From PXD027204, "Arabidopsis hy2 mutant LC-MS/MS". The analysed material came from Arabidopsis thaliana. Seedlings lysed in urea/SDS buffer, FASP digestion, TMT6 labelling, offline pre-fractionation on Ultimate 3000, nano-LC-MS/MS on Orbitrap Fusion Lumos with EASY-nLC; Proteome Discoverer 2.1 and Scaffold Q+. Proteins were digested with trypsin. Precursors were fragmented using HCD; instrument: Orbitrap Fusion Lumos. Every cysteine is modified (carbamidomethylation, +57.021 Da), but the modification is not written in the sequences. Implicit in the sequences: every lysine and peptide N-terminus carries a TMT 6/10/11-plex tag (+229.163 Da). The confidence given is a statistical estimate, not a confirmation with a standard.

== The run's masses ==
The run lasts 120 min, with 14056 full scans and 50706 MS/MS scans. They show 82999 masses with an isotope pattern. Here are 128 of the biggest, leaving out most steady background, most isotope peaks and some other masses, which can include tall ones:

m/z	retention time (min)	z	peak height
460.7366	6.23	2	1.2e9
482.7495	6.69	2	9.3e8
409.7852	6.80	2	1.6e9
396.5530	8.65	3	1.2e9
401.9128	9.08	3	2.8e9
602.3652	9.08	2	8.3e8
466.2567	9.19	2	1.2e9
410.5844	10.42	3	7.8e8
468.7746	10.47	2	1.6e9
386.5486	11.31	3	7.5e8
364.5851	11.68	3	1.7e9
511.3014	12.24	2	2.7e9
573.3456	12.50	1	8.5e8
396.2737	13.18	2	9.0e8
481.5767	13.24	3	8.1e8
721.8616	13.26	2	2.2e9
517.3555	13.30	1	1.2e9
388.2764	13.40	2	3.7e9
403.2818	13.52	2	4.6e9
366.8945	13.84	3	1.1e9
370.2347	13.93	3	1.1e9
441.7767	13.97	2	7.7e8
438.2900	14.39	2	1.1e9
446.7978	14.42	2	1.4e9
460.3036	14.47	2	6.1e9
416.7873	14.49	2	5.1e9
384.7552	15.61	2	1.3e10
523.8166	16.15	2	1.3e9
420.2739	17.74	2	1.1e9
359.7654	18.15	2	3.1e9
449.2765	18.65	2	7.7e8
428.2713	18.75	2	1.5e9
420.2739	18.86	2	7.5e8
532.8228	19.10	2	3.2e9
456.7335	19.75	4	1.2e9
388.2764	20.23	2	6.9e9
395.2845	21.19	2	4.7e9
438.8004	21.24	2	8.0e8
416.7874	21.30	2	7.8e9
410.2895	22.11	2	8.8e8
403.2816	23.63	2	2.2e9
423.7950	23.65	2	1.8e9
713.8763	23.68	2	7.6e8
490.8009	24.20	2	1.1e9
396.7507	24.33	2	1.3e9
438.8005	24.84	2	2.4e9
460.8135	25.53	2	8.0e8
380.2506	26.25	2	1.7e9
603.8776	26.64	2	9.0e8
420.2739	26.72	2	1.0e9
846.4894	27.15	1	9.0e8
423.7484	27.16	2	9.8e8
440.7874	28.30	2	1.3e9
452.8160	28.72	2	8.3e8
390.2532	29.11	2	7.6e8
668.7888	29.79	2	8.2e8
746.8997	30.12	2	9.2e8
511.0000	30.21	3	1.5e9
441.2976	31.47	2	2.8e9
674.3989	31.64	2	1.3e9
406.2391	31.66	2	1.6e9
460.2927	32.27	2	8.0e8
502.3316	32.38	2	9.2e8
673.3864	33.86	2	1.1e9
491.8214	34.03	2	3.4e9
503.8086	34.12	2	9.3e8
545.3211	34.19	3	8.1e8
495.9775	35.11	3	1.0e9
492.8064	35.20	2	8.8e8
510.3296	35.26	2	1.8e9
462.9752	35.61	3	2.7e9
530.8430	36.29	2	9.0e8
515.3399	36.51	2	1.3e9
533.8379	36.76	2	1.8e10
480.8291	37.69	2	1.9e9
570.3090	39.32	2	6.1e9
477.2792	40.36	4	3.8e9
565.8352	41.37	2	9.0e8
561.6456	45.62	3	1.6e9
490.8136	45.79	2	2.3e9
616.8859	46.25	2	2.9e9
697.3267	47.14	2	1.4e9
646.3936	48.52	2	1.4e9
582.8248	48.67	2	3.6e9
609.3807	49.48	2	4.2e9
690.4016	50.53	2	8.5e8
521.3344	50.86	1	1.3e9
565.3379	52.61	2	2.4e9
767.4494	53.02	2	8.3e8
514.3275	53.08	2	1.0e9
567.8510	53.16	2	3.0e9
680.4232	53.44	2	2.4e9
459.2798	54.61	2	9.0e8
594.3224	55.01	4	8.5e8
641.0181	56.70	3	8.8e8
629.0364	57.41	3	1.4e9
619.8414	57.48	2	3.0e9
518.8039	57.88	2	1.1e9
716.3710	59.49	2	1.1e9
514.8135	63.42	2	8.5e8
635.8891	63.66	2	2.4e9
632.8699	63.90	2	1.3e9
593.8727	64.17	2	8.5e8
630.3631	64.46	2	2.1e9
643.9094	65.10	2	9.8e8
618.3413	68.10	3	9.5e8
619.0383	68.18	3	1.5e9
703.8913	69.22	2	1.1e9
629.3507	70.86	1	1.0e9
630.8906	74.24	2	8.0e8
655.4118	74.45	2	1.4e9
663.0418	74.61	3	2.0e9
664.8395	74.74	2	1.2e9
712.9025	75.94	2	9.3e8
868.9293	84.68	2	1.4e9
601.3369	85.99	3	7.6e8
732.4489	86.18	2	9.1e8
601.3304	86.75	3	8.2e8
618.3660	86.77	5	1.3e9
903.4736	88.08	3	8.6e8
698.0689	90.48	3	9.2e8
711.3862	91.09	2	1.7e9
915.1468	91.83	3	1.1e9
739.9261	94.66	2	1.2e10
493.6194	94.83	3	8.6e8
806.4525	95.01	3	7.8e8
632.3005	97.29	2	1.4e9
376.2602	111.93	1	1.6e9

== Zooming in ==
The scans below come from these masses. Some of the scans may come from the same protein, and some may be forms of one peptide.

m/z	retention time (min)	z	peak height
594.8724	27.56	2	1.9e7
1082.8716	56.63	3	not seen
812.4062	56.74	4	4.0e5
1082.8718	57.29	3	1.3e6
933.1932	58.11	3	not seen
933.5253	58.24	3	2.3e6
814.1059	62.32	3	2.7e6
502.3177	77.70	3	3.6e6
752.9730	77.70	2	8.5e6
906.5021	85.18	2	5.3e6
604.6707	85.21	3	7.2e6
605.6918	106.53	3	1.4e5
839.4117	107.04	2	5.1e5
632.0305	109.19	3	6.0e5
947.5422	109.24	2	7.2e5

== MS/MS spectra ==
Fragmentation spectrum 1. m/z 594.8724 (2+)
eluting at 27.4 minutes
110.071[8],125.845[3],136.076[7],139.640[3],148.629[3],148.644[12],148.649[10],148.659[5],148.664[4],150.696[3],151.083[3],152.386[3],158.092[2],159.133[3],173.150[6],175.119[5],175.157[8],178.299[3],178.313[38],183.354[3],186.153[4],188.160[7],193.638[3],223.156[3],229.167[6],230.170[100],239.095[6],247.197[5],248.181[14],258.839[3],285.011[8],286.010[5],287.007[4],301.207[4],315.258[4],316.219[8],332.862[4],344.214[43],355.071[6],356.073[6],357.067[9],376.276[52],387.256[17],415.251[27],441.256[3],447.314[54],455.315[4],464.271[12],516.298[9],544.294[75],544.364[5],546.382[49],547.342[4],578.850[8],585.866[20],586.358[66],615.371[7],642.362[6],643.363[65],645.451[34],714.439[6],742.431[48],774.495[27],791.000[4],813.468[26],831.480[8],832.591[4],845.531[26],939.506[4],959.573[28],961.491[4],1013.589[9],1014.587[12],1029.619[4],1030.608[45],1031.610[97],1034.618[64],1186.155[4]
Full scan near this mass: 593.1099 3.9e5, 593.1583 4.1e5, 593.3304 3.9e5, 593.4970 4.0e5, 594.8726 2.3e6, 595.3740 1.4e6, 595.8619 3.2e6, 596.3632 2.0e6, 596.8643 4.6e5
Assignment: NAEVVAK, secure
Source protein: Uncharacterized protein (AXX17_At4g34080, A0A178UYH6)
Assignments: {"230.170": "intact tag", "316.219": "a1", "344.214": "b1", "376.276": "y1", "387.256": "a2", "415.251": "b2", "447.314": "y2", "516.298": "a3", "544.294": "b3", "546.382": "y3", "585.866": "p-H2O++", "586.358": "p-NH3++", "615.371": "a4", "643.363": "b4", "645.451": "y4", "714.439": "a5", "742.431": "b5", "774.495": "y5", "813.468": "b6", "845.531": "y6"}

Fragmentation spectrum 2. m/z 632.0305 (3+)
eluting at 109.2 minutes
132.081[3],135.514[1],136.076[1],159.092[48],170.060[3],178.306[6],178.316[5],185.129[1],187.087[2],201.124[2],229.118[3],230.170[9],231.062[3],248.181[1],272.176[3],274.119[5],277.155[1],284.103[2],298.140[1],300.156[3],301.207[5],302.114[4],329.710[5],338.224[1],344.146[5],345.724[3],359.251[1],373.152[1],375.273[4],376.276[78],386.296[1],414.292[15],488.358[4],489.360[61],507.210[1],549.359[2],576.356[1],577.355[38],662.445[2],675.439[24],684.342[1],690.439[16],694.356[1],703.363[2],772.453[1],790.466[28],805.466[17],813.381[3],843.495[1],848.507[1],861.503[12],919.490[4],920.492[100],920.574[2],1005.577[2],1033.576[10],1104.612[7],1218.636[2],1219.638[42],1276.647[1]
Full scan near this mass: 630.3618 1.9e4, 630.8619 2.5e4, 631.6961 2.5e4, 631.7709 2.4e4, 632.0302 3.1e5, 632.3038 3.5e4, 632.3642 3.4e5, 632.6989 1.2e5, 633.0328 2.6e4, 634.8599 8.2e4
Assignment: AIYIDDLADWIK, secure
Source protein: Uncharacterized protein (AXX17_At4g34080, A0A178UYH6)
Assignments: {"136.076": "imm Y", "159.092": "imm W", "185.129": "int(LA)", "201.124": "int(ID-CO)", "229.118": "int(ID)", "230.170": "intact tag", "231.062": "int(DD)", "274.119": "int(DW-CO)", "277.155": "int(IY)", "300.156": "int(DLA)", "301.207": "b1", "302.114": "int(DW)", "329.710": "y3-NH3++", "338.224": "y3++", "344.146": "int(IDD)", "359.251": "y1-NH3", "373.152": "int(ADW)", "376.276": "y1", "386.296": "a2", "414.292": "b2", "489.360": "y2", "507.210": "int(YIDD)", "549.359": "a3", "577.355": "b3", "662.445": "a4", "675.439": "y3", "690.439": "b4", "772.453": "y4-H2O", "790.466": "y4", "805.466": "b5", "843.495": "y5-H2O", "861.503": "y5", "920.492": "b6", "1005.577": "a7", "1033.576": "b7", "1104.612": "b8", "1219.638": "b9"}

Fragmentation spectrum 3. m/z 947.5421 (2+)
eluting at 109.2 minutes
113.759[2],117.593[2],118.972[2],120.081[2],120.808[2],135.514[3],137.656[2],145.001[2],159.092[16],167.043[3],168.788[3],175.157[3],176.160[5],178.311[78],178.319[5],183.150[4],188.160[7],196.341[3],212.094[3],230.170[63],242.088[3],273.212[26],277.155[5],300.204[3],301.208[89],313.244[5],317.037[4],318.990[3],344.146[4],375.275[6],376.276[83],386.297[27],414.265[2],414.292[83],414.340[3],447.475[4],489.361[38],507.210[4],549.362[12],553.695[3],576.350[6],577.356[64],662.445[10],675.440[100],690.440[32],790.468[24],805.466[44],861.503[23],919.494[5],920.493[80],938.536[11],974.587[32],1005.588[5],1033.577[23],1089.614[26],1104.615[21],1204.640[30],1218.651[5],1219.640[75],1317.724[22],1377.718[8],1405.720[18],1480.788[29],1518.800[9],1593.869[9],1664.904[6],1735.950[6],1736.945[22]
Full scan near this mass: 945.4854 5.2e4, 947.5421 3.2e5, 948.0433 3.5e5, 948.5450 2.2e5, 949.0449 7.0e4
The same neutral mass as scan 2, at another charge and at about the same time. Recurring here: that scan's b7, b8, b9, y1, y2, y3, y4 and y5.
Assignment: AIYIDDLADWIK, secure
Source protein: Uncharacterized protein (AXX17_At4g34080, A0A178UYH6)
Assignments: {"159.092": "imm W", "230.170": "intact tag", "273.212": "a1", "277.155": "int(IY)", "301.208": "b1", "344.146": "int(IDD)", "376.276": "y1", "386.297": "a2", "414.292": "b2", "489.361": "y2", "507.210": "int(YIDD)", "549.362": "a3", "577.356": "b3", "662.445": "a4", "675.440": "y3", "690.440": "b4", "790.468": "y4", "805.466": "b5", "861.503": "y5", "920.493": "b6", "938.536": "p-H2O++", "974.587": "y6", "1005.588": "a7", "1033.577": "b7", "1089.614": "y7", "1104.615": "b8", "1204.640": "y8", "1219.640": "b9", "1317.724": "y9", "1377.718": "a10", "1405.720": "b10", "1480.788": "y10", "1518.800": "b11", "1593.869": "y11"}

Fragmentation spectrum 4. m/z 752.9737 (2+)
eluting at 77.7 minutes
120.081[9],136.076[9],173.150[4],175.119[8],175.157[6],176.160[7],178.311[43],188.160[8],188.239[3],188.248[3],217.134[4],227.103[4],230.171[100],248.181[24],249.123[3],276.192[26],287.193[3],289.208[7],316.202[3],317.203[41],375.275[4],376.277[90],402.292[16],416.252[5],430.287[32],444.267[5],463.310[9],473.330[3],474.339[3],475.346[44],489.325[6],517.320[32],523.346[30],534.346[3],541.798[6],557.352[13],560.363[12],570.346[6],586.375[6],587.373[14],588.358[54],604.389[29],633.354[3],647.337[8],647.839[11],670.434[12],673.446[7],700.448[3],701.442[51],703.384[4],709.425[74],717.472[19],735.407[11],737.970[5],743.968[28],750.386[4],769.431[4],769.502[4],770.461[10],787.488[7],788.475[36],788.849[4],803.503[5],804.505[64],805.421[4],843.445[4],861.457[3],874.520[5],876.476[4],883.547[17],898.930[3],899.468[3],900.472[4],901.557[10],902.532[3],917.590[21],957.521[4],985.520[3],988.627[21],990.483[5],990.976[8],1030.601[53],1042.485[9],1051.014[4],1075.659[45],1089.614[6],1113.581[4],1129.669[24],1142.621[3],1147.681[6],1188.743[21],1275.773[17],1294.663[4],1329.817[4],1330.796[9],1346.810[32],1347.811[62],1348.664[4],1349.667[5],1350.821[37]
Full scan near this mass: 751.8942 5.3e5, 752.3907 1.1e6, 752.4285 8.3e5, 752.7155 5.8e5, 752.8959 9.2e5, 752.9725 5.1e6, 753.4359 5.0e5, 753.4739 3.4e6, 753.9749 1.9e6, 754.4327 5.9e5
Assignment: SISAISLEVK, secure
Source protein: Dihydrolipoyllysine-residue acetyltransferase component 1 of pyruvate dehydrogenase complex, mitochondrial (LTA3, Q0WQF7)
Assignments: {"230.171": "intact tag", "289.208": "a1", "317.203": "b1", "376.277": "y1", "402.292": "a2", "430.287": "b2", "475.346": "y2", "489.325": "a3", "517.320": "b3", "560.363": "a4", "570.346": "b4-H2O", "586.375": "y3-H2O", "588.358": "b4", "604.389": "y3", "673.446": "a5", "700.448": "y4-NH3", "701.442": "b5", "717.472": "y4", "743.968": "p-H2O++", "770.461": "b6-H2O", "788.475": "b6", "804.505": "y5", "883.547": "b7-H2O", "901.557": "b7", "917.590": "y6", "988.627": "y7", "1030.601": "b8", "1075.659": "y8", "1129.669": "b9", "1188.743": "y9"}

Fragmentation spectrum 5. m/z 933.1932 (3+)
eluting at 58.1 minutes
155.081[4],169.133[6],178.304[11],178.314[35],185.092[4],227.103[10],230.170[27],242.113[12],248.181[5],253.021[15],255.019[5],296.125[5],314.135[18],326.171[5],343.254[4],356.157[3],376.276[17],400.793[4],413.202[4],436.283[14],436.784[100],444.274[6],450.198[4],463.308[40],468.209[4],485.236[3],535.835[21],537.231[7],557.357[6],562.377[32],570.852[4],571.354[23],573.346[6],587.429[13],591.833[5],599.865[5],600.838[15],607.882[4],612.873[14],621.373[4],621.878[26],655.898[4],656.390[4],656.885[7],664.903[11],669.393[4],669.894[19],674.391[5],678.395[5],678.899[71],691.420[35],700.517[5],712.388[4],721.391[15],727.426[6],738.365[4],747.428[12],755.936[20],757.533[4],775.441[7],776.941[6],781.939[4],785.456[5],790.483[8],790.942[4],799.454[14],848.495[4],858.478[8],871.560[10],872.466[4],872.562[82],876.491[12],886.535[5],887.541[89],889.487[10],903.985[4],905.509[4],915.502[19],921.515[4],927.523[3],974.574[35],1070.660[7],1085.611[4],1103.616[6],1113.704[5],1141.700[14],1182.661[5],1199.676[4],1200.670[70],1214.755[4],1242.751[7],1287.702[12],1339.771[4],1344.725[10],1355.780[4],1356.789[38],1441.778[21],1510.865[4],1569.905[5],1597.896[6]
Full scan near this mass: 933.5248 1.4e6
Assignment: KLGDPTATNPGSPESPVEVSK, secure
Source protein: hypothetical protein (AT9943_LOCUS13791, A0A7G2EVJ2)
Assignments: {"155.081": "int(PG)", "185.092": "int(SP)", "227.103": "int(PE)", "230.170": "intact tag", "242.113": "int(PGS)", "296.125": "int(DPT-H2O)", "314.135": "int(DPT)", "326.171": "int(PVE)", "356.157": "int(NPGS)", "376.276": "y1", "413.202": "int(ESPV)", "436.784": "b4++", "444.274": "y6++", "463.308": "y2", "468.209": "int(PGSPE)", "485.236": "int(PTATN)", "535.835": "b6++", "562.377": "y3", "571.354": "b7++", "587.429": "b1", "591.833": "y9-H2O++", "600.838": "y9++", "612.873": "b8-H2O++", "621.878": "b8++", "669.894": "b9-H2O++", "674.391": "y4-NH3", "678.899": "b9++", "691.420": "y4", "700.517": "b2", "712.388": "y12-H2O++", "721.391": "y12++", "727.426": "b10++", "747.428": "b11-NH3++", "755.936": "b11++", "757.533": "b3", "790.483": "y5", "790.942": "b12-NH3++", "799.454": "b12++", "872.562": "b4", "887.541": "y6", "903.985": "b14-NH3++", "927.523": "p-NH3+++", "974.574": "y7", "1070.660": "b6", "1085.611": "y8-H2O", "1103.616": "y8", "1113.704": "a7", "1141.700": "b7", "1182.661": "y9-H2O", "1200.670": "y9", "1214.755": "a8", "1242.751": "b8", "1287.702": "y10", "1339.771": "b9-NH3", "1344.725": "y11", "1356.789": "b9", "1441.778": "y12", "1510.865": "b11", "1569.905": "a12", "1597.896": "b12"}

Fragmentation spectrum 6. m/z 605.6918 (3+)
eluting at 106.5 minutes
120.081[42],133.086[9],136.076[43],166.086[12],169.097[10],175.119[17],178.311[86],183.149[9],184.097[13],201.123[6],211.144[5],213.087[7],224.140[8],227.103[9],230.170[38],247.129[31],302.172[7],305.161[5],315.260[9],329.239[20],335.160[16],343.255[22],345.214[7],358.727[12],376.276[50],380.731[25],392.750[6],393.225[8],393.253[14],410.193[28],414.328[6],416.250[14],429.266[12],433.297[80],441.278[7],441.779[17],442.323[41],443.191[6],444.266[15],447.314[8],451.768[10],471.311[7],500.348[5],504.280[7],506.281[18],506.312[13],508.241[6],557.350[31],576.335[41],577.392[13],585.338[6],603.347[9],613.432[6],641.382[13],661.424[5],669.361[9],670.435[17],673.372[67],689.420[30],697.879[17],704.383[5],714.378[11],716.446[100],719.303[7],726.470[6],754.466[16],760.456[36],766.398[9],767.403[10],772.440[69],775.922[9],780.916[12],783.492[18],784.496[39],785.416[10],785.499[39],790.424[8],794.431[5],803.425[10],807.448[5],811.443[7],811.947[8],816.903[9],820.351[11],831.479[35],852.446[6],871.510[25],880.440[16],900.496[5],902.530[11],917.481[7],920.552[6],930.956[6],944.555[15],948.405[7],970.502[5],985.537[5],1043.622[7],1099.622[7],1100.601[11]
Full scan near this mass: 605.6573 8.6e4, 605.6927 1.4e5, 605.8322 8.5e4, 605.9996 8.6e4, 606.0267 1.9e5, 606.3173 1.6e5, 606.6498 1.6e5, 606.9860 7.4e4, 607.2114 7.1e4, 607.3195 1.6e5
Assignment: LQSDVVLDPLLAFR, secure
Source protein: Dihydrolipoyllysine-residue acetyltransferase component 1 of pyruvate dehydrogenase complex, mitochondrial (LTA3, Q0WQF7)
Assignments: {"120.081": "imm F", "175.119": "y1", "230.170": "intact tag", "305.161": "y2-NH3", "315.260": "a1", "343.255": "b1", "358.727": "y6++", "393.225": "y3", "471.311": "b2", "506.312": "y4", "673.372": "b4", "716.446": "y6", "772.440": "b5", "831.479": "y7", "871.510": "b6", "944.555": "y8", "1043.622": "y9", "1099.622": "b8"}

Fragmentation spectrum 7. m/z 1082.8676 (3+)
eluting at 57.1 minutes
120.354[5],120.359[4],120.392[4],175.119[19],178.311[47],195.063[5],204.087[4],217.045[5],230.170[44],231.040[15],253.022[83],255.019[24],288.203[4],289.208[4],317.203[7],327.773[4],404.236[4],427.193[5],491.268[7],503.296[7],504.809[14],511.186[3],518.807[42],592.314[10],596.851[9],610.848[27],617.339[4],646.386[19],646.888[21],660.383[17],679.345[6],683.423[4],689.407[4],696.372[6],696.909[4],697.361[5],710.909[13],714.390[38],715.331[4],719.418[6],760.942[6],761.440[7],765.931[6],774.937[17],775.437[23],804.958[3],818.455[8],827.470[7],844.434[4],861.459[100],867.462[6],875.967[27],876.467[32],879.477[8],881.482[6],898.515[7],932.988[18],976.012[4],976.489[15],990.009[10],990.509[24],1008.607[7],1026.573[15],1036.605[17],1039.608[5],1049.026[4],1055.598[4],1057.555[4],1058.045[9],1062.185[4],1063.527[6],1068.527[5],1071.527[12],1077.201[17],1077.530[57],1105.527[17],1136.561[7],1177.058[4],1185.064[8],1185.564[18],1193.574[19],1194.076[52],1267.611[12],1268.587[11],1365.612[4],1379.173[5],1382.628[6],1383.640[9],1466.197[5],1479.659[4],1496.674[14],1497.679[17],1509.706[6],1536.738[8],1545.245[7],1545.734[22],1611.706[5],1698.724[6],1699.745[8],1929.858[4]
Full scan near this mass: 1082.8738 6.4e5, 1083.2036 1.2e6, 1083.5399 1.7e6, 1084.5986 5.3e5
Assignment: SSSTSKPSVTQSDNNYEDFPNSQIR, secure
Source protein: Dihydrolipoyllysine-residue acetyltransferase component 1 of pyruvate dehydrogenase complex, mitochondrial (LTA3, Q0WQF7)
Assignments: {"175.119": "y1", "230.170": "intact tag", "288.203": "y2", "289.208": "a1", "317.203": "b1", "404.236": "b2", "427.193": "int(PNSQ)", "491.268": "b3", "503.296": "y4", "518.807": "b6++", "592.314": "b4", "610.848": "b8++", "617.339": "y5", "660.383": "b9++", "679.345": "b5", "696.372": "y6-H2O", "697.361": "y6-NH3", "710.909": "b10++", "714.390": "y6", "765.931": "b11-H2O++", "774.937": "b11++", "775.437": "b11++ M+1", "818.455": "b12++", "844.434": "y7-NH3", "861.459": "y7", "867.462": "b13-NH3++", "875.967": "b13++", "876.467": "b13++ M+1", "932.988": "b14++", "976.489": "y8", "990.009": "b15++", "1008.607": "a6", "1036.605": "b6", "1077.201": "p-NH3+++", "1077.530": "p-NH3+++ M+1", "1105.527": "y9", "1185.064": "b18-NH3++", "1185.564": "b18-NH3++ M+1", "1193.574": "b18++", "1194.076": "b18++ M+1", "1268.587": "y10", "1365.612": "y11-NH3", "1382.628": "y11", "1383.640": "y11 M+1", "1479.659": "y12-NH3", "1496.674": "y12", "1497.679": "y12 M+1", "1536.738": "b24++", "1611.706": "y13", "1698.724": "y14"}

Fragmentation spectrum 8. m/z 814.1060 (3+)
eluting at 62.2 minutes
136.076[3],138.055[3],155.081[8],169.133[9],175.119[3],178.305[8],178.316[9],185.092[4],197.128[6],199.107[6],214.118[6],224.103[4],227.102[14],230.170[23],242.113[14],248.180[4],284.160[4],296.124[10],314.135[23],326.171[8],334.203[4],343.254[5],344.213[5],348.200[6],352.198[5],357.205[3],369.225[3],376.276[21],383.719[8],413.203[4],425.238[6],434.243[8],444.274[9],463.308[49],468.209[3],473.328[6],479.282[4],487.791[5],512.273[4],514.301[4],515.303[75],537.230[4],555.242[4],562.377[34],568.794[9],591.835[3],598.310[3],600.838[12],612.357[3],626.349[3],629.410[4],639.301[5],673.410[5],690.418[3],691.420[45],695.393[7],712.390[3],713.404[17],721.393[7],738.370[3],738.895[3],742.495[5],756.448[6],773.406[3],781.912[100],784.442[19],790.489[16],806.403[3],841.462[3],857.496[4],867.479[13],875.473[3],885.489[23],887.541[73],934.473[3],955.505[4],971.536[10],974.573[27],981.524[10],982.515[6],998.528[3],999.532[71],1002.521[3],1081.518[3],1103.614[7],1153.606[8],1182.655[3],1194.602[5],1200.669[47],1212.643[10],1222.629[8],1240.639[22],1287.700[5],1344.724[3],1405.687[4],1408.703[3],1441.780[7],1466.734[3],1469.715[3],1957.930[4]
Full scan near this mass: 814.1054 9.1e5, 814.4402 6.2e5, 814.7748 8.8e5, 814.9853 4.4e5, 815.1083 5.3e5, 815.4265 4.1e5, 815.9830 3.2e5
Against scan 5, this peptide measures about 357.26 Da lighter. Shared peaks include scan 5's y7, y8, y9, y9++, y10, y11, y12 and y12++. Shifted by that mass: scan 5's b2 to 343.254 (b1 here), b4 to 515.303 (b3 here), b6 to 713.404 (b5 here), b7 to 784.442 (b6 here), b8 to 885.489 (b7 here).
Assignment: LGDPTATNPGSPESPVEVSK, secure
Source protein: hypothetical protein (AT9943_LOCUS13791, A0A7G2EVJ2)
Assignments: {"155.081": "int(PG)", "169.133": "int(PV-CO)", "185.092": "int(SP)", "197.128": "int(PV)", "199.107": "int(PT)", "224.103": "int(PGS-H2O)", "227.102": "int(PE)", "230.170": "intact tag", "242.113": "int(PGS)", "284.160": "int(SPV)", "296.124": "int(DPT-H2O)", "314.135": "int(DPT)", "326.171": "int(PVE)", "343.254": "b1", "376.276": "y1", "413.203": "int(ESPV)", "425.238": "int(PVEV)", "444.274": "y6++", "463.308": "y2", "468.209": "int(PGSPE)", "487.791": "y7++", "512.273": "int(PVEVS)", "515.303": "b3", "555.242": "int(PGSPES)", "562.377": "y3", "591.835": "y9-H2O++", "600.838": "y9++", "612.357": "b4", "639.301": "int(PESPVE)", "673.410": "y4-H2O", "691.420": "y4", "695.393": "b5-H2O", "712.390": "y12-H2O++", "713.404": "b5", "721.393": "y12++", "756.448": "a6", "784.442": "b6", "790.489": "y5", "857.496": "a7", "867.479": "b7-H2O", "885.489": "b7", "887.541": "y6", "971.536": "a8", "974.573": "y7", "981.524": "b8-H2O", "982.515": "b8-NH3", "999.532": "b8", "1103.614": "y8", "1153.606": "b10", "1182.655": "y9-H2O", "1200.669": "y9", "1212.643": "a11", "1222.629": "b11-H2O", "1240.639": "b11", "1287.700": "y10", "1344.724": "y11", "1441.780": "y12", "1466.734": "b13"}

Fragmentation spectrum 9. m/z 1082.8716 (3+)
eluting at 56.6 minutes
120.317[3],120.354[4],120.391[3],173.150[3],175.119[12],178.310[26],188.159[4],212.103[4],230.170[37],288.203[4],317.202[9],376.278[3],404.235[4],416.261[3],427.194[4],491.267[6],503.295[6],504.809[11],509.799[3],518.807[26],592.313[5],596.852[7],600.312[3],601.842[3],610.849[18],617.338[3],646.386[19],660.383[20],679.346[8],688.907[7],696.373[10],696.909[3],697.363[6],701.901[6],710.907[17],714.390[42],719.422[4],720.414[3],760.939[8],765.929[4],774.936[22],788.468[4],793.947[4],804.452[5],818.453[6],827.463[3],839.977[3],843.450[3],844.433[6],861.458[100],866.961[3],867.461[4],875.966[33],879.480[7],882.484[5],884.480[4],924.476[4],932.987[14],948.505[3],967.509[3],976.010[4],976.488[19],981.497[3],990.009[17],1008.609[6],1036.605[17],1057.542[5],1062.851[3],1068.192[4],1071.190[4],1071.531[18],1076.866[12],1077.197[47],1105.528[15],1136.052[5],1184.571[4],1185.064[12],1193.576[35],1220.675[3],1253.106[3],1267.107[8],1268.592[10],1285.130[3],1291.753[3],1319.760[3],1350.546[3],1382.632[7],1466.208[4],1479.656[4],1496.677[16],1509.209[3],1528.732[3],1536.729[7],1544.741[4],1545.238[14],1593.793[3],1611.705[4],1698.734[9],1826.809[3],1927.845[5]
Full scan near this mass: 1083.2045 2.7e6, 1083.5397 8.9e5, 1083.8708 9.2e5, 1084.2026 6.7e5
Same precursor as scan 7. The peaks in common include that scan's y7, y8, y9, y10, y11, y12, y13 and y14.
Assignment: SSSTSKPSVTQSDNNYEDFPNSQIR, secure
Source protein: Dihydrolipoyllysine-residue acetyltransferase component 1 of pyruvate dehydrogenase complex, mitochondrial (LTA3, Q0WQF7)
Assignments: {"175.119": "y1", "212.103": "int(PN)", "230.170": "intact tag", "288.203": "y2", "317.202": "b1", "404.235": "b2", "416.261": "y3", "427.194": "int(PNSQ)", "491.267": "b3", "503.295": "y4", "509.799": "b6-H2O++", "518.807": "b6++", "592.313": "b4", "600.312": "y5-NH3", "601.842": "b8-H2O++", "610.849": "b8++", "617.338": "y5", "660.383": "b9++", "679.346": "b5", "696.373": "y6-H2O", "697.363": "y6-NH3", "701.901": "b10-H2O++", "710.907": "b10++", "714.390": "y6", "765.929": "b11-H2O++", "774.936": "b11++", "818.453": "b12++", "843.450": "y7-H2O", "844.433": "y7-NH3", "861.458": "y7", "866.961": "b13-H2O++", "867.461": "b13-NH3++", "875.966": "b13++", "924.476": "b14-NH3++", "932.987": "b14++", "976.488": "y8", "981.497": "b15-NH3++", "990.009": "b15++", "1008.609": "a6", "1036.605": "b6", "1071.531": "b16++", "1076.866": "p-H2O+++", "1077.197": "p-NH3+++", "1105.528": "y9", "1136.052": "b17++", "1184.571": "b18-H2O++", "1185.064": "b18-NH3++", "1193.576": "b18++", "1267.107": "b19++", "1268.592": "y10", "1319.760": "b9", "1382.632": "y11", "1479.656": "y12-NH3", "1496.677": "y12", "1611.705": "y13", "1698.734": "y14", "1826.809": "y15", "1927.845": "y16"}

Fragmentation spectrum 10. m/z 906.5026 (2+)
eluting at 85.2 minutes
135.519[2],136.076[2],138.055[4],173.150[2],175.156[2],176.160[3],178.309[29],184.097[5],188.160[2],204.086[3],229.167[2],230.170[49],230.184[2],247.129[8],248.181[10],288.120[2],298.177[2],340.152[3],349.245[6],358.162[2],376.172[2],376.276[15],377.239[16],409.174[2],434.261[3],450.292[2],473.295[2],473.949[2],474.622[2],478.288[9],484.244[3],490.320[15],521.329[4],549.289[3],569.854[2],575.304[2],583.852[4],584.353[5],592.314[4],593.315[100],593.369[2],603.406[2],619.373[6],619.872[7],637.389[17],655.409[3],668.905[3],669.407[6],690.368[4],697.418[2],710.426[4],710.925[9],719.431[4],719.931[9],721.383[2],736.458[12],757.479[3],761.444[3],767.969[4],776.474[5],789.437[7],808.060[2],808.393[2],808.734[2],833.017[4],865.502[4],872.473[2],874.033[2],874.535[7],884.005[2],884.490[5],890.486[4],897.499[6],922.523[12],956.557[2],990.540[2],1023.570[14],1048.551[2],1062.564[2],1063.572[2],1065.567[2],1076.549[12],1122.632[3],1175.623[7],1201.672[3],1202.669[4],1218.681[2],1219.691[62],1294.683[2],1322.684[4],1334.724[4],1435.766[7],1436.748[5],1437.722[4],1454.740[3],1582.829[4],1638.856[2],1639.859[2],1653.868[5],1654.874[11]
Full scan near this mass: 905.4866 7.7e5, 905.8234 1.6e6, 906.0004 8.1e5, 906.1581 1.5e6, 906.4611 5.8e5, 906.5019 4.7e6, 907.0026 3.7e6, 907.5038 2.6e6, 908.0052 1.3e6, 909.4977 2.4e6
Assignment: FTDPVTGEVFNK, secure
Source protein: Uncharacterized protein (AXX17_At4g34080, A0A178UYH6)
Assignments: {"230.170": "intact tag", "288.120": "int(TGE)", "298.177": "int(PVT)", "349.245": "a1", "376.276": "y1", "377.239": "b1", "450.292": "a2", "473.295": "y2-NH3", "478.288": "b2", "484.244": "int(PVTGE)", "490.320": "y2", "575.304": "b3-H2O", "593.315": "b3", "637.389": "y3", "690.368": "b4", "719.431": "y4-NH3", "736.458": "y4", "761.444": "a5", "789.437": "b5", "865.502": "y5", "872.473": "b6-H2O", "890.486": "b6", "897.499": "p-H2O++", "922.523": "y6", "1023.570": "y7", "1048.551": "a8", "1076.549": "b8", "1122.632": "y8", "1175.623": "b9", "1201.672": "y9-H2O", "1202.669": "y9-NH3", "1219.691": "y9", "1322.684": "b10", "1334.724": "y10", "1435.766": "y11"}

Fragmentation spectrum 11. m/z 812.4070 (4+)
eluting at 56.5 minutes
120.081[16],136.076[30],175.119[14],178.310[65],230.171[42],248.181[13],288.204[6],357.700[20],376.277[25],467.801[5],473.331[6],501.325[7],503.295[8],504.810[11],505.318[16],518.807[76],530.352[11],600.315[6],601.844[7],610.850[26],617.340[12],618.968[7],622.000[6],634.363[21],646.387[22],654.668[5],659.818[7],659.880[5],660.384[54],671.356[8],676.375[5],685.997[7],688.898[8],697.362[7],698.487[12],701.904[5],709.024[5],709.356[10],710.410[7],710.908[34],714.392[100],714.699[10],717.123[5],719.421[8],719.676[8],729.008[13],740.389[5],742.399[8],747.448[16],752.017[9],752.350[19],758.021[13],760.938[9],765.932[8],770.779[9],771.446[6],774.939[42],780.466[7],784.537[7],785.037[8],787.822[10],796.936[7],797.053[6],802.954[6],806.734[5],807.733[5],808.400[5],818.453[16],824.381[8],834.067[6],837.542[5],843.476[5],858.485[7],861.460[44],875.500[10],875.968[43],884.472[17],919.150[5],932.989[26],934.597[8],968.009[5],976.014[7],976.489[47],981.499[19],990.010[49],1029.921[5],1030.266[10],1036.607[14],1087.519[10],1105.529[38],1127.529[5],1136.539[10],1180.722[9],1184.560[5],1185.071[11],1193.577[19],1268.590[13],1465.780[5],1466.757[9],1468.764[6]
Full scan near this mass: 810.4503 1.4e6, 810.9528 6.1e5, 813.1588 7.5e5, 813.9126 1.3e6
The same neutral mass as scan 9, at another charge and at about the same time. Shared peaks include that scan's y2, y4, y5, y6, y7, y8, y9 and y10.
Assignment: SSSTSKPSVTQSDNNYEDFPNSQIR, secure
Source protein: Dihydrolipoyllysine-residue acetyltransferase component 1 of pyruvate dehydrogenase complex, mitochondrial (LTA3, Q0WQF7)
Assignments: {"120.081": "imm F", "136.076": "imm Y", "175.119": "y1", "230.171": "intact tag", "288.204": "y2", "357.700": "y6++", "503.295": "y4", "518.807": "b6++", "600.315": "y5-NH3", "601.844": "b8-H2O++", "610.850": "b8++", "617.340": "y5", "660.384": "b9++", "697.362": "y6-NH3", "701.904": "b10-H2O++", "710.908": "b10++", "714.392": "y6", "765.932": "b11-H2O++", "774.939": "b11++", "818.453": "b12++", "861.460": "y7", "875.968": "b13++", "932.989": "b14++", "976.489": "y8", "981.499": "b15-NH3++", "990.010": "b15++", "1036.607": "b6", "1087.519": "y9-H2O", "1105.529": "y9", "1185.071": "b18-NH3++", "1193.577": "b18++", "1268.590": "y10"}

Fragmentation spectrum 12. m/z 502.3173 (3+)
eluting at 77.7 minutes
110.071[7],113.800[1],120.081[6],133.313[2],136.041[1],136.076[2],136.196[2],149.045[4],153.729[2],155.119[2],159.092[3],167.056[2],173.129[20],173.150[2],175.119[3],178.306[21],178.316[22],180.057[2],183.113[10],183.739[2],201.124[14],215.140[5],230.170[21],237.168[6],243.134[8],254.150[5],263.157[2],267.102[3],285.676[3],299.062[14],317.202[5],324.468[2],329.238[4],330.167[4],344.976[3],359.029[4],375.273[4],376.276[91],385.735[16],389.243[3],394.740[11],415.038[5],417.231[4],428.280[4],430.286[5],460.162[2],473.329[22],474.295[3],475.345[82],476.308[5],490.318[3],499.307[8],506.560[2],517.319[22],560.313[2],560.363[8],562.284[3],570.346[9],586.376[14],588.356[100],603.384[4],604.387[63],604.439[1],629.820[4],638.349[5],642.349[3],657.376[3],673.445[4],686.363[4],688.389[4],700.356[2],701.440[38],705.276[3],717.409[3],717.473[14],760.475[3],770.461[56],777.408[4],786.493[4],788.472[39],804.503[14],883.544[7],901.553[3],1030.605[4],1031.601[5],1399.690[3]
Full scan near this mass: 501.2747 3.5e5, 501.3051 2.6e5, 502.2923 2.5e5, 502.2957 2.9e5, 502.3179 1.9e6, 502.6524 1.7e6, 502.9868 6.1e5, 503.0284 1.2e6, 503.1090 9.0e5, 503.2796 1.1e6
The same neutral mass as scan 4, at another charge and at about the same time. Shared peaks include that scan's b6, b7, b8, y1, y2, y3, y4 and y5.
Assignment: SISAISLEVK, secure
Source protein: Dihydrolipoyllysine-residue acetyltransferase component 1 of pyruvate dehydrogenase complex, mitochondrial (LTA3, Q0WQF7)
Assignments: {"173.129": "int(IS-CO)", "183.113": "int(IS-H2O)", "201.124": "int(IS)", "215.140": "int(LE-CO)", "230.170": "intact tag", "243.134": "int(LE)", "317.202": "b1", "330.167": "int(SLE)", "376.276": "y1", "430.286": "b2", "475.345": "y2", "499.307": "b3-H2O", "517.319": "b3", "560.363": "a4", "570.346": "b4-H2O", "586.376": "y3-H2O", "588.356": "b4", "604.387": "y3", "673.445": "a5", "701.440": "b5", "717.473": "y4", "760.475": "a6", "770.461": "b6-H2O", "786.493": "y5-H2O", "788.472": "b6", "804.503": "y5", "883.544": "b7-H2O", "901.553": "b7", "1030.605": "b8", "1031.601": "b8 M+1"}

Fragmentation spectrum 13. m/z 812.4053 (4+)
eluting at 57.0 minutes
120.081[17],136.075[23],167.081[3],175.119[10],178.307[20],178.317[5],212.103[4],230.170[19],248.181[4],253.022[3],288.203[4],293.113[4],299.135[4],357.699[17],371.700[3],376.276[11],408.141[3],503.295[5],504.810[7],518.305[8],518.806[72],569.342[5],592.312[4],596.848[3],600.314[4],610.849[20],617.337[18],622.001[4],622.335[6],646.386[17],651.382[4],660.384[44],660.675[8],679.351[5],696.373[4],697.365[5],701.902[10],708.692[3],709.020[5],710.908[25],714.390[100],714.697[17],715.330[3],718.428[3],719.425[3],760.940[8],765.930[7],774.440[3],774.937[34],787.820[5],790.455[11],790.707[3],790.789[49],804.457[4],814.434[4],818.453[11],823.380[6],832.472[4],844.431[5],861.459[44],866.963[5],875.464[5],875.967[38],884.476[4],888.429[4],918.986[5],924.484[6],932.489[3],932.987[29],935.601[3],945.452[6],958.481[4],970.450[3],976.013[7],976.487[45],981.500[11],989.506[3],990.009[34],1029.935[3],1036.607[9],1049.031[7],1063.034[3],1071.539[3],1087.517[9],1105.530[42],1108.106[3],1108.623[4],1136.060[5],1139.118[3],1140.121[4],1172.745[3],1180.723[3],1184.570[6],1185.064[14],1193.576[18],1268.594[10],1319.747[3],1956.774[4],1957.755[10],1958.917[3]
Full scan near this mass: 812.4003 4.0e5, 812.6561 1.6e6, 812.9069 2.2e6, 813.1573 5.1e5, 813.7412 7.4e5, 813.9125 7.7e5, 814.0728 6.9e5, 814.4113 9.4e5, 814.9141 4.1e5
The same neutral mass as scan 9, at another charge and at about the same time. Recurring here: that scan's y2, y4, y5, y6, y7, y8, y9 and y10.
Assignment: SSSTSKPSVTQSDNNYEDFPNSQIR, secure
Source protein: Dihydrolipoyllysine-residue acetyltransferase component 1 of pyruvate dehydrogenase complex, mitochondrial (LTA3, Q0WQF7)
Assignments: {"120.081": "imm F", "136.075": "imm Y", "175.119": "y1", "212.103": "int(PN)", "230.170": "intact tag", "288.203": "y2", "293.113": "int(YE)", "299.135": "int(PNS)", "357.699": "y6++", "408.141": "int(YED)", "503.295": "y4", "518.806": "b6++", "592.312": "b4", "600.314": "y5-NH3", "610.849": "b8++", "617.337": "y5", "651.382": "b9-H2O++", "660.384": "b9++", "679.351": "b5", "696.373": "y6-H2O", "697.365": "y6-NH3", "701.902": "b10-H2O++", "710.908": "b10++", "714.390": "y6", "765.930": "b11-H2O++", "774.937": "b11++", "818.453": "b12++", "844.431": "y7-NH3", "861.459": "y7", "866.963": "b13-H2O++", "875.967": "b13++", "932.987": "b14++", "958.481": "y8-H2O", "976.487": "y8", "981.500": "b15-NH3++", "990.009": "b15++", "1036.607": "b6", "1063.034": "b16-NH3++", "1071.539": "b16++", "1087.517": "y9-H2O", "1105.530": "y9", "1136.060": "b17++", "1184.570": "b18-H2O++", "1185.064": "b18-NH3++", "1193.576": "b18++", "1268.594": "y10"}

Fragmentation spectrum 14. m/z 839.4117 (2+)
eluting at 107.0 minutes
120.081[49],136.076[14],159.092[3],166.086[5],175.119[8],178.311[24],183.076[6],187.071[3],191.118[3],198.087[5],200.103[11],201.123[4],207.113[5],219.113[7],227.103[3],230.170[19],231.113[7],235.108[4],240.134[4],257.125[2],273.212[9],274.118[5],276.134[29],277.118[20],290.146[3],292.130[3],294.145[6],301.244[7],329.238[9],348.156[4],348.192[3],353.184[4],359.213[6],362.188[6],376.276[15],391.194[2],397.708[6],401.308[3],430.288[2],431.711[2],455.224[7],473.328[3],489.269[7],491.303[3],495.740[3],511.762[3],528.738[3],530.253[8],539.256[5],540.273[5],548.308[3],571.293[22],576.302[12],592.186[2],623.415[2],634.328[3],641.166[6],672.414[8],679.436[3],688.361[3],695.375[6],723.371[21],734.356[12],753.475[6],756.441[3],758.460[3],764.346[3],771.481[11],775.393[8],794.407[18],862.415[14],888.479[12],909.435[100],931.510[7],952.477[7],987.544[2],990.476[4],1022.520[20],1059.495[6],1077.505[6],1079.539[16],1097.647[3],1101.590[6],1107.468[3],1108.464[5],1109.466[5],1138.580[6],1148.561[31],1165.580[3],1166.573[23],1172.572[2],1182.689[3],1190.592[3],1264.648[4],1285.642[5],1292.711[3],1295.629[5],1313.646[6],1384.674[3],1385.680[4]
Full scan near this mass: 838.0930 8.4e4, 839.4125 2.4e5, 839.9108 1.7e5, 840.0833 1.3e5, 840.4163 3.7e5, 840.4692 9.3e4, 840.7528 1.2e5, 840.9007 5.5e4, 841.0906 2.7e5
Assignment: VCSFADLGSFAQF, secure
Source protein: hypothetical protein (AT9943_LOCUS13791, A0A7G2EVJ2)
Assignments: {"120.081": "imm F", "166.086": "y1", "187.071": "int(AD)", "191.118": "int(FA-CO)", "200.103": "int(AQ)", "207.113": "int(SF-CO)", "219.113": "int(FA)", "230.170": "intact tag", "235.108": "int(SF)", "274.118": "int(GSF-H2O)", "276.134": "y2-H2O", "277.118": "y2-NH3", "292.130": "int(GSF)", "294.145": "y2", "301.244": "a1", "329.238": "b1", "348.156": "y3-NH3", "489.269": "b2", "548.308": "a3", "576.302": "b3", "695.375": "a4", "723.371": "b4", "794.407": "b5", "909.435": "b6", "1022.520": "b7", "1079.539": "b8", "1138.580": "a9", "1148.561": "b9-H2O", "1166.573": "b9", "1285.642": "a10", "1295.629": "b10-H2O", "1313.646": "b10", "1384.674": "b11", "1385.680": "b11 M+1"}

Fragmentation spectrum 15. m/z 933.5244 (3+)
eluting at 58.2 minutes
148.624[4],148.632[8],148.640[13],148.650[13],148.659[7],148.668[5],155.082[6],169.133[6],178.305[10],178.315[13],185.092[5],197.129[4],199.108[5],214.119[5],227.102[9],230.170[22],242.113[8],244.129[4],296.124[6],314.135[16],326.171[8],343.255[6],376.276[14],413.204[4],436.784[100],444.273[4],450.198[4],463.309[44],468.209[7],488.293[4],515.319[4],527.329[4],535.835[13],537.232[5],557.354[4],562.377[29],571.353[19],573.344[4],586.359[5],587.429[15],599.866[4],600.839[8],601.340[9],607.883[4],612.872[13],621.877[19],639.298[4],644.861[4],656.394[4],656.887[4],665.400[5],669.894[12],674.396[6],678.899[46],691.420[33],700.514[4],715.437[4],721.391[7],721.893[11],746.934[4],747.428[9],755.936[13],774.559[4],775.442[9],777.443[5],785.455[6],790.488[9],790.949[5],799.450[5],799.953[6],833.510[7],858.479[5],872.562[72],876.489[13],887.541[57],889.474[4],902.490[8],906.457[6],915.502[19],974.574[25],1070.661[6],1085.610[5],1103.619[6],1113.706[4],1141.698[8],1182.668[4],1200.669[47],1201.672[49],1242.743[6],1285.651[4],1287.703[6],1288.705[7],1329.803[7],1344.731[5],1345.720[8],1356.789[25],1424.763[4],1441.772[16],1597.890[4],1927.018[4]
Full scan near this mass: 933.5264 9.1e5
Assignment: KLGDPTATNPGSPESPVEVSK selected as M+1, secure
Source protein: hypothetical protein (AT9943_LOCUS13791, A0A7G2EVJ2)
Assignments: {"155.082": "int(PG)", "169.133": "int(PV-CO)", "185.092": "int(SP)", "197.129": "int(PV)", "199.108": "int(PT)", "227.102": "int(PE)", "230.170": "intact tag", "242.113": "int(PGS)", "296.124": "int(DPT-H2O)", "314.135": "int(DPT)", "326.171": "int(PVE)", "376.276": "y1", "413.204": "int(ESPV)", "436.784": "b4++", "444.273": "y6++", "463.309": "y2", "468.209": "int(PGSPE)", "535.835": "b6++", "562.377": "y3", "571.353": "b7++", "587.429": "b1", "600.839": "y9++", "601.340": "y9++ M+1", "612.872": "b8-H2O++", "621.877": "b8++", "639.298": "int(PESPVE)", "669.894": "b9-H2O++", "674.396": "y4-NH3", "678.899": "b9++", "691.420": "y4", "700.514": "b2", "721.391": "y12++", "721.893": "y12++ M+1", "746.934": "b11-H2O++", "747.428": "b11-NH3++", "755.936": "b11++", "790.488": "y5", "799.450": "b12++", "799.953": "b12++ M+1", "872.562": "b4", "887.541": "y6", "974.574": "y7", "1070.661": "b6", "1085.610": "y8-H2O", "1103.619": "y8", "1113.706": "a7", "1141.698": "b7", "1182.668": "y9-H2O", "1200.669": "y9", "1201.672": "y9 M+1", "1242.743": "b8", "1287.703": "y10", "1288.705": "y10 M+1", "1344.731": "y11", "1356.789": "b9", "1441.772": "y12", "1597.890": "b12"}

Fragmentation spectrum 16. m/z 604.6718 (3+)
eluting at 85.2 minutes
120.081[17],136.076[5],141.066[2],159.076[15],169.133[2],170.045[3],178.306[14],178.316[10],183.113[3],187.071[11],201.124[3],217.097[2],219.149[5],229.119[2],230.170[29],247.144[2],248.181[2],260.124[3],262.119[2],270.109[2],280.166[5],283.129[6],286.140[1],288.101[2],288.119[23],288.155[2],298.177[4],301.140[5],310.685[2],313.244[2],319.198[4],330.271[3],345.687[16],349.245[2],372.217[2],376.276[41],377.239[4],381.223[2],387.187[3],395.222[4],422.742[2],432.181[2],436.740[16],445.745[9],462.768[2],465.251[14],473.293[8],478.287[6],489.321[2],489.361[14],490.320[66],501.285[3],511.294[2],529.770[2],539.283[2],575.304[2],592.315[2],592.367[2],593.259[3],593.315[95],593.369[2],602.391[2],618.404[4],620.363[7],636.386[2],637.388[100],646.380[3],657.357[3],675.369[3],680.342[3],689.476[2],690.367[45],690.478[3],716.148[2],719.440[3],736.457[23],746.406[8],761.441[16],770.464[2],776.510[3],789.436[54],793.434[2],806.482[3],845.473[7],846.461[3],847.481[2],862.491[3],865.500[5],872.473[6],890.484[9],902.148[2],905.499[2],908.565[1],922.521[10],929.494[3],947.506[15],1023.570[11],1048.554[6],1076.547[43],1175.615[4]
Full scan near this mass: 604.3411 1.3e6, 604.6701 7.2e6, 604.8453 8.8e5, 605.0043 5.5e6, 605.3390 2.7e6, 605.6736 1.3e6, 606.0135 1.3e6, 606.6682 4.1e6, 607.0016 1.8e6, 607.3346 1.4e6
Same neutral mass as scan 10, in a different charge state and at about the same time. Shared peaks include that scan's b9, y1, y2, y3, y4, y5, y6 and y7.
Assignment: FTDPVTGEVFNK, secure
Source protein: Uncharacterized protein (AXX17_At4g34080, A0A178UYH6)
Assignments: {"120.081": "imm F", "141.066": "int(TG-H2O)", "159.076": "int(TG)", "183.113": "int(VT-H2O)", "187.071": "int(GE)", "201.124": "int(VT)", "219.149": "int(VF-CO)", "229.119": "int(EV)", "230.170": "intact tag", "247.144": "int(VF)", "262.119": "int(FN)", "270.109": "int(TGE-H2O)", "280.166": "int(PVT-H2O)", "286.140": "int(GEV)", "288.119": "int(TGE)", "298.177": "int(PVT)", "310.685": "y3-NH3++", "319.198": "y3++", "349.245": "a1", "376.276": "y1", "377.239": "b1", "387.187": "int(VTGE)", "473.293": "y2-NH3", "478.287": "b2", "490.320": "y2", "575.304": "b3-H2O", "593.315": "b3", "620.363": "y3-NH3", "637.388": "y3", "690.367": "b4", "736.457": "y4", "761.441": "a5", "789.436": "b5", "847.481": "y5-H2O", "862.491": "a6", "865.500": "y5", "872.473": "b6-H2O", "890.484": "b6", "905.499": "y6-NH3", "922.521": "y6", "929.494": "b7-H2O", "947.506": "b7", "1023.570": "y7", "1048.554": "a8", "1076.547": "b8", "1175.615": "b9"}

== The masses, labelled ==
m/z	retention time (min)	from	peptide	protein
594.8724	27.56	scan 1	NAEVVAK	Uncharacterized protein (A0A178UYH6)
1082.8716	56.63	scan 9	SSSTSKPSVTQSDNNYEDFPNSQIR	LTA3
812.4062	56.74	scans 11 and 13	SSSTSKPSVTQSDNNYEDFPNSQIR	LTA3
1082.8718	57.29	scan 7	SSSTSKPSVTQSDNNYEDFPNSQIR	LTA3
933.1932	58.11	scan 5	KLGDPTATNPGSPESPVEVSK	hypothetical protein (A0A7G2EVJ2)
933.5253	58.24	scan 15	KLGDPTATNPGSPESPVEVSK selected as M+1	hypothetical protein (A0A7G2EVJ2)
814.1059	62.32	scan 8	LGDPTATNPGSPESPVEVSK	hypothetical protein (A0A7G2EVJ2)
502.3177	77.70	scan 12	SISAISLEVK	LTA3
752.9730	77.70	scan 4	SISAISLEVK	LTA3
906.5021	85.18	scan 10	FTDPVTGEVFNK	Uncharacterized protein (A0A178UYH6)
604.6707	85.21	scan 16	FTDPVTGEVFNK	Uncharacterized protein (A0A178UYH6)
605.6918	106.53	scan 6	LQSDVVLDPLLAFR	LTA3
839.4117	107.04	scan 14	VCSFADLGSFAQF	hypothetical protein (A0A7G2EVJ2)
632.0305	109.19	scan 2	AIYIDDLADWIK	Uncharacterized protein (A0A178UYH6)
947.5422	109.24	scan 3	AIYIDDLADWIK	Uncharacterized protein (A0A178UYH6)

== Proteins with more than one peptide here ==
- Scans 1, 2, 3, 10 and 16: 3 peptides of Uncharacterized protein (AXX17_At4g34080, A0A178UYH6). These scans cover residues 126-137, 281-292 and 322-328 of its 461 residues.
- Scans 4, 6, 7, 9, 11, 12 and 13: 3 peptides of Dihydrolipoyllysine-residue acetyltransferase component 1 of pyruvate dehydrogenase complex, mitochondrial (LTA3, Q0WQF7). These scans cover residues 392-416, 435-448 and 520-529 of its 637 residues.
- Scans 5, 8, 14 and 15: 3 peptides of hypothetical protein (AT9943_LOCUS13791, A0A7G2EVJ2). These scans cover residues 8-28 and 96-108 of its 348 residues.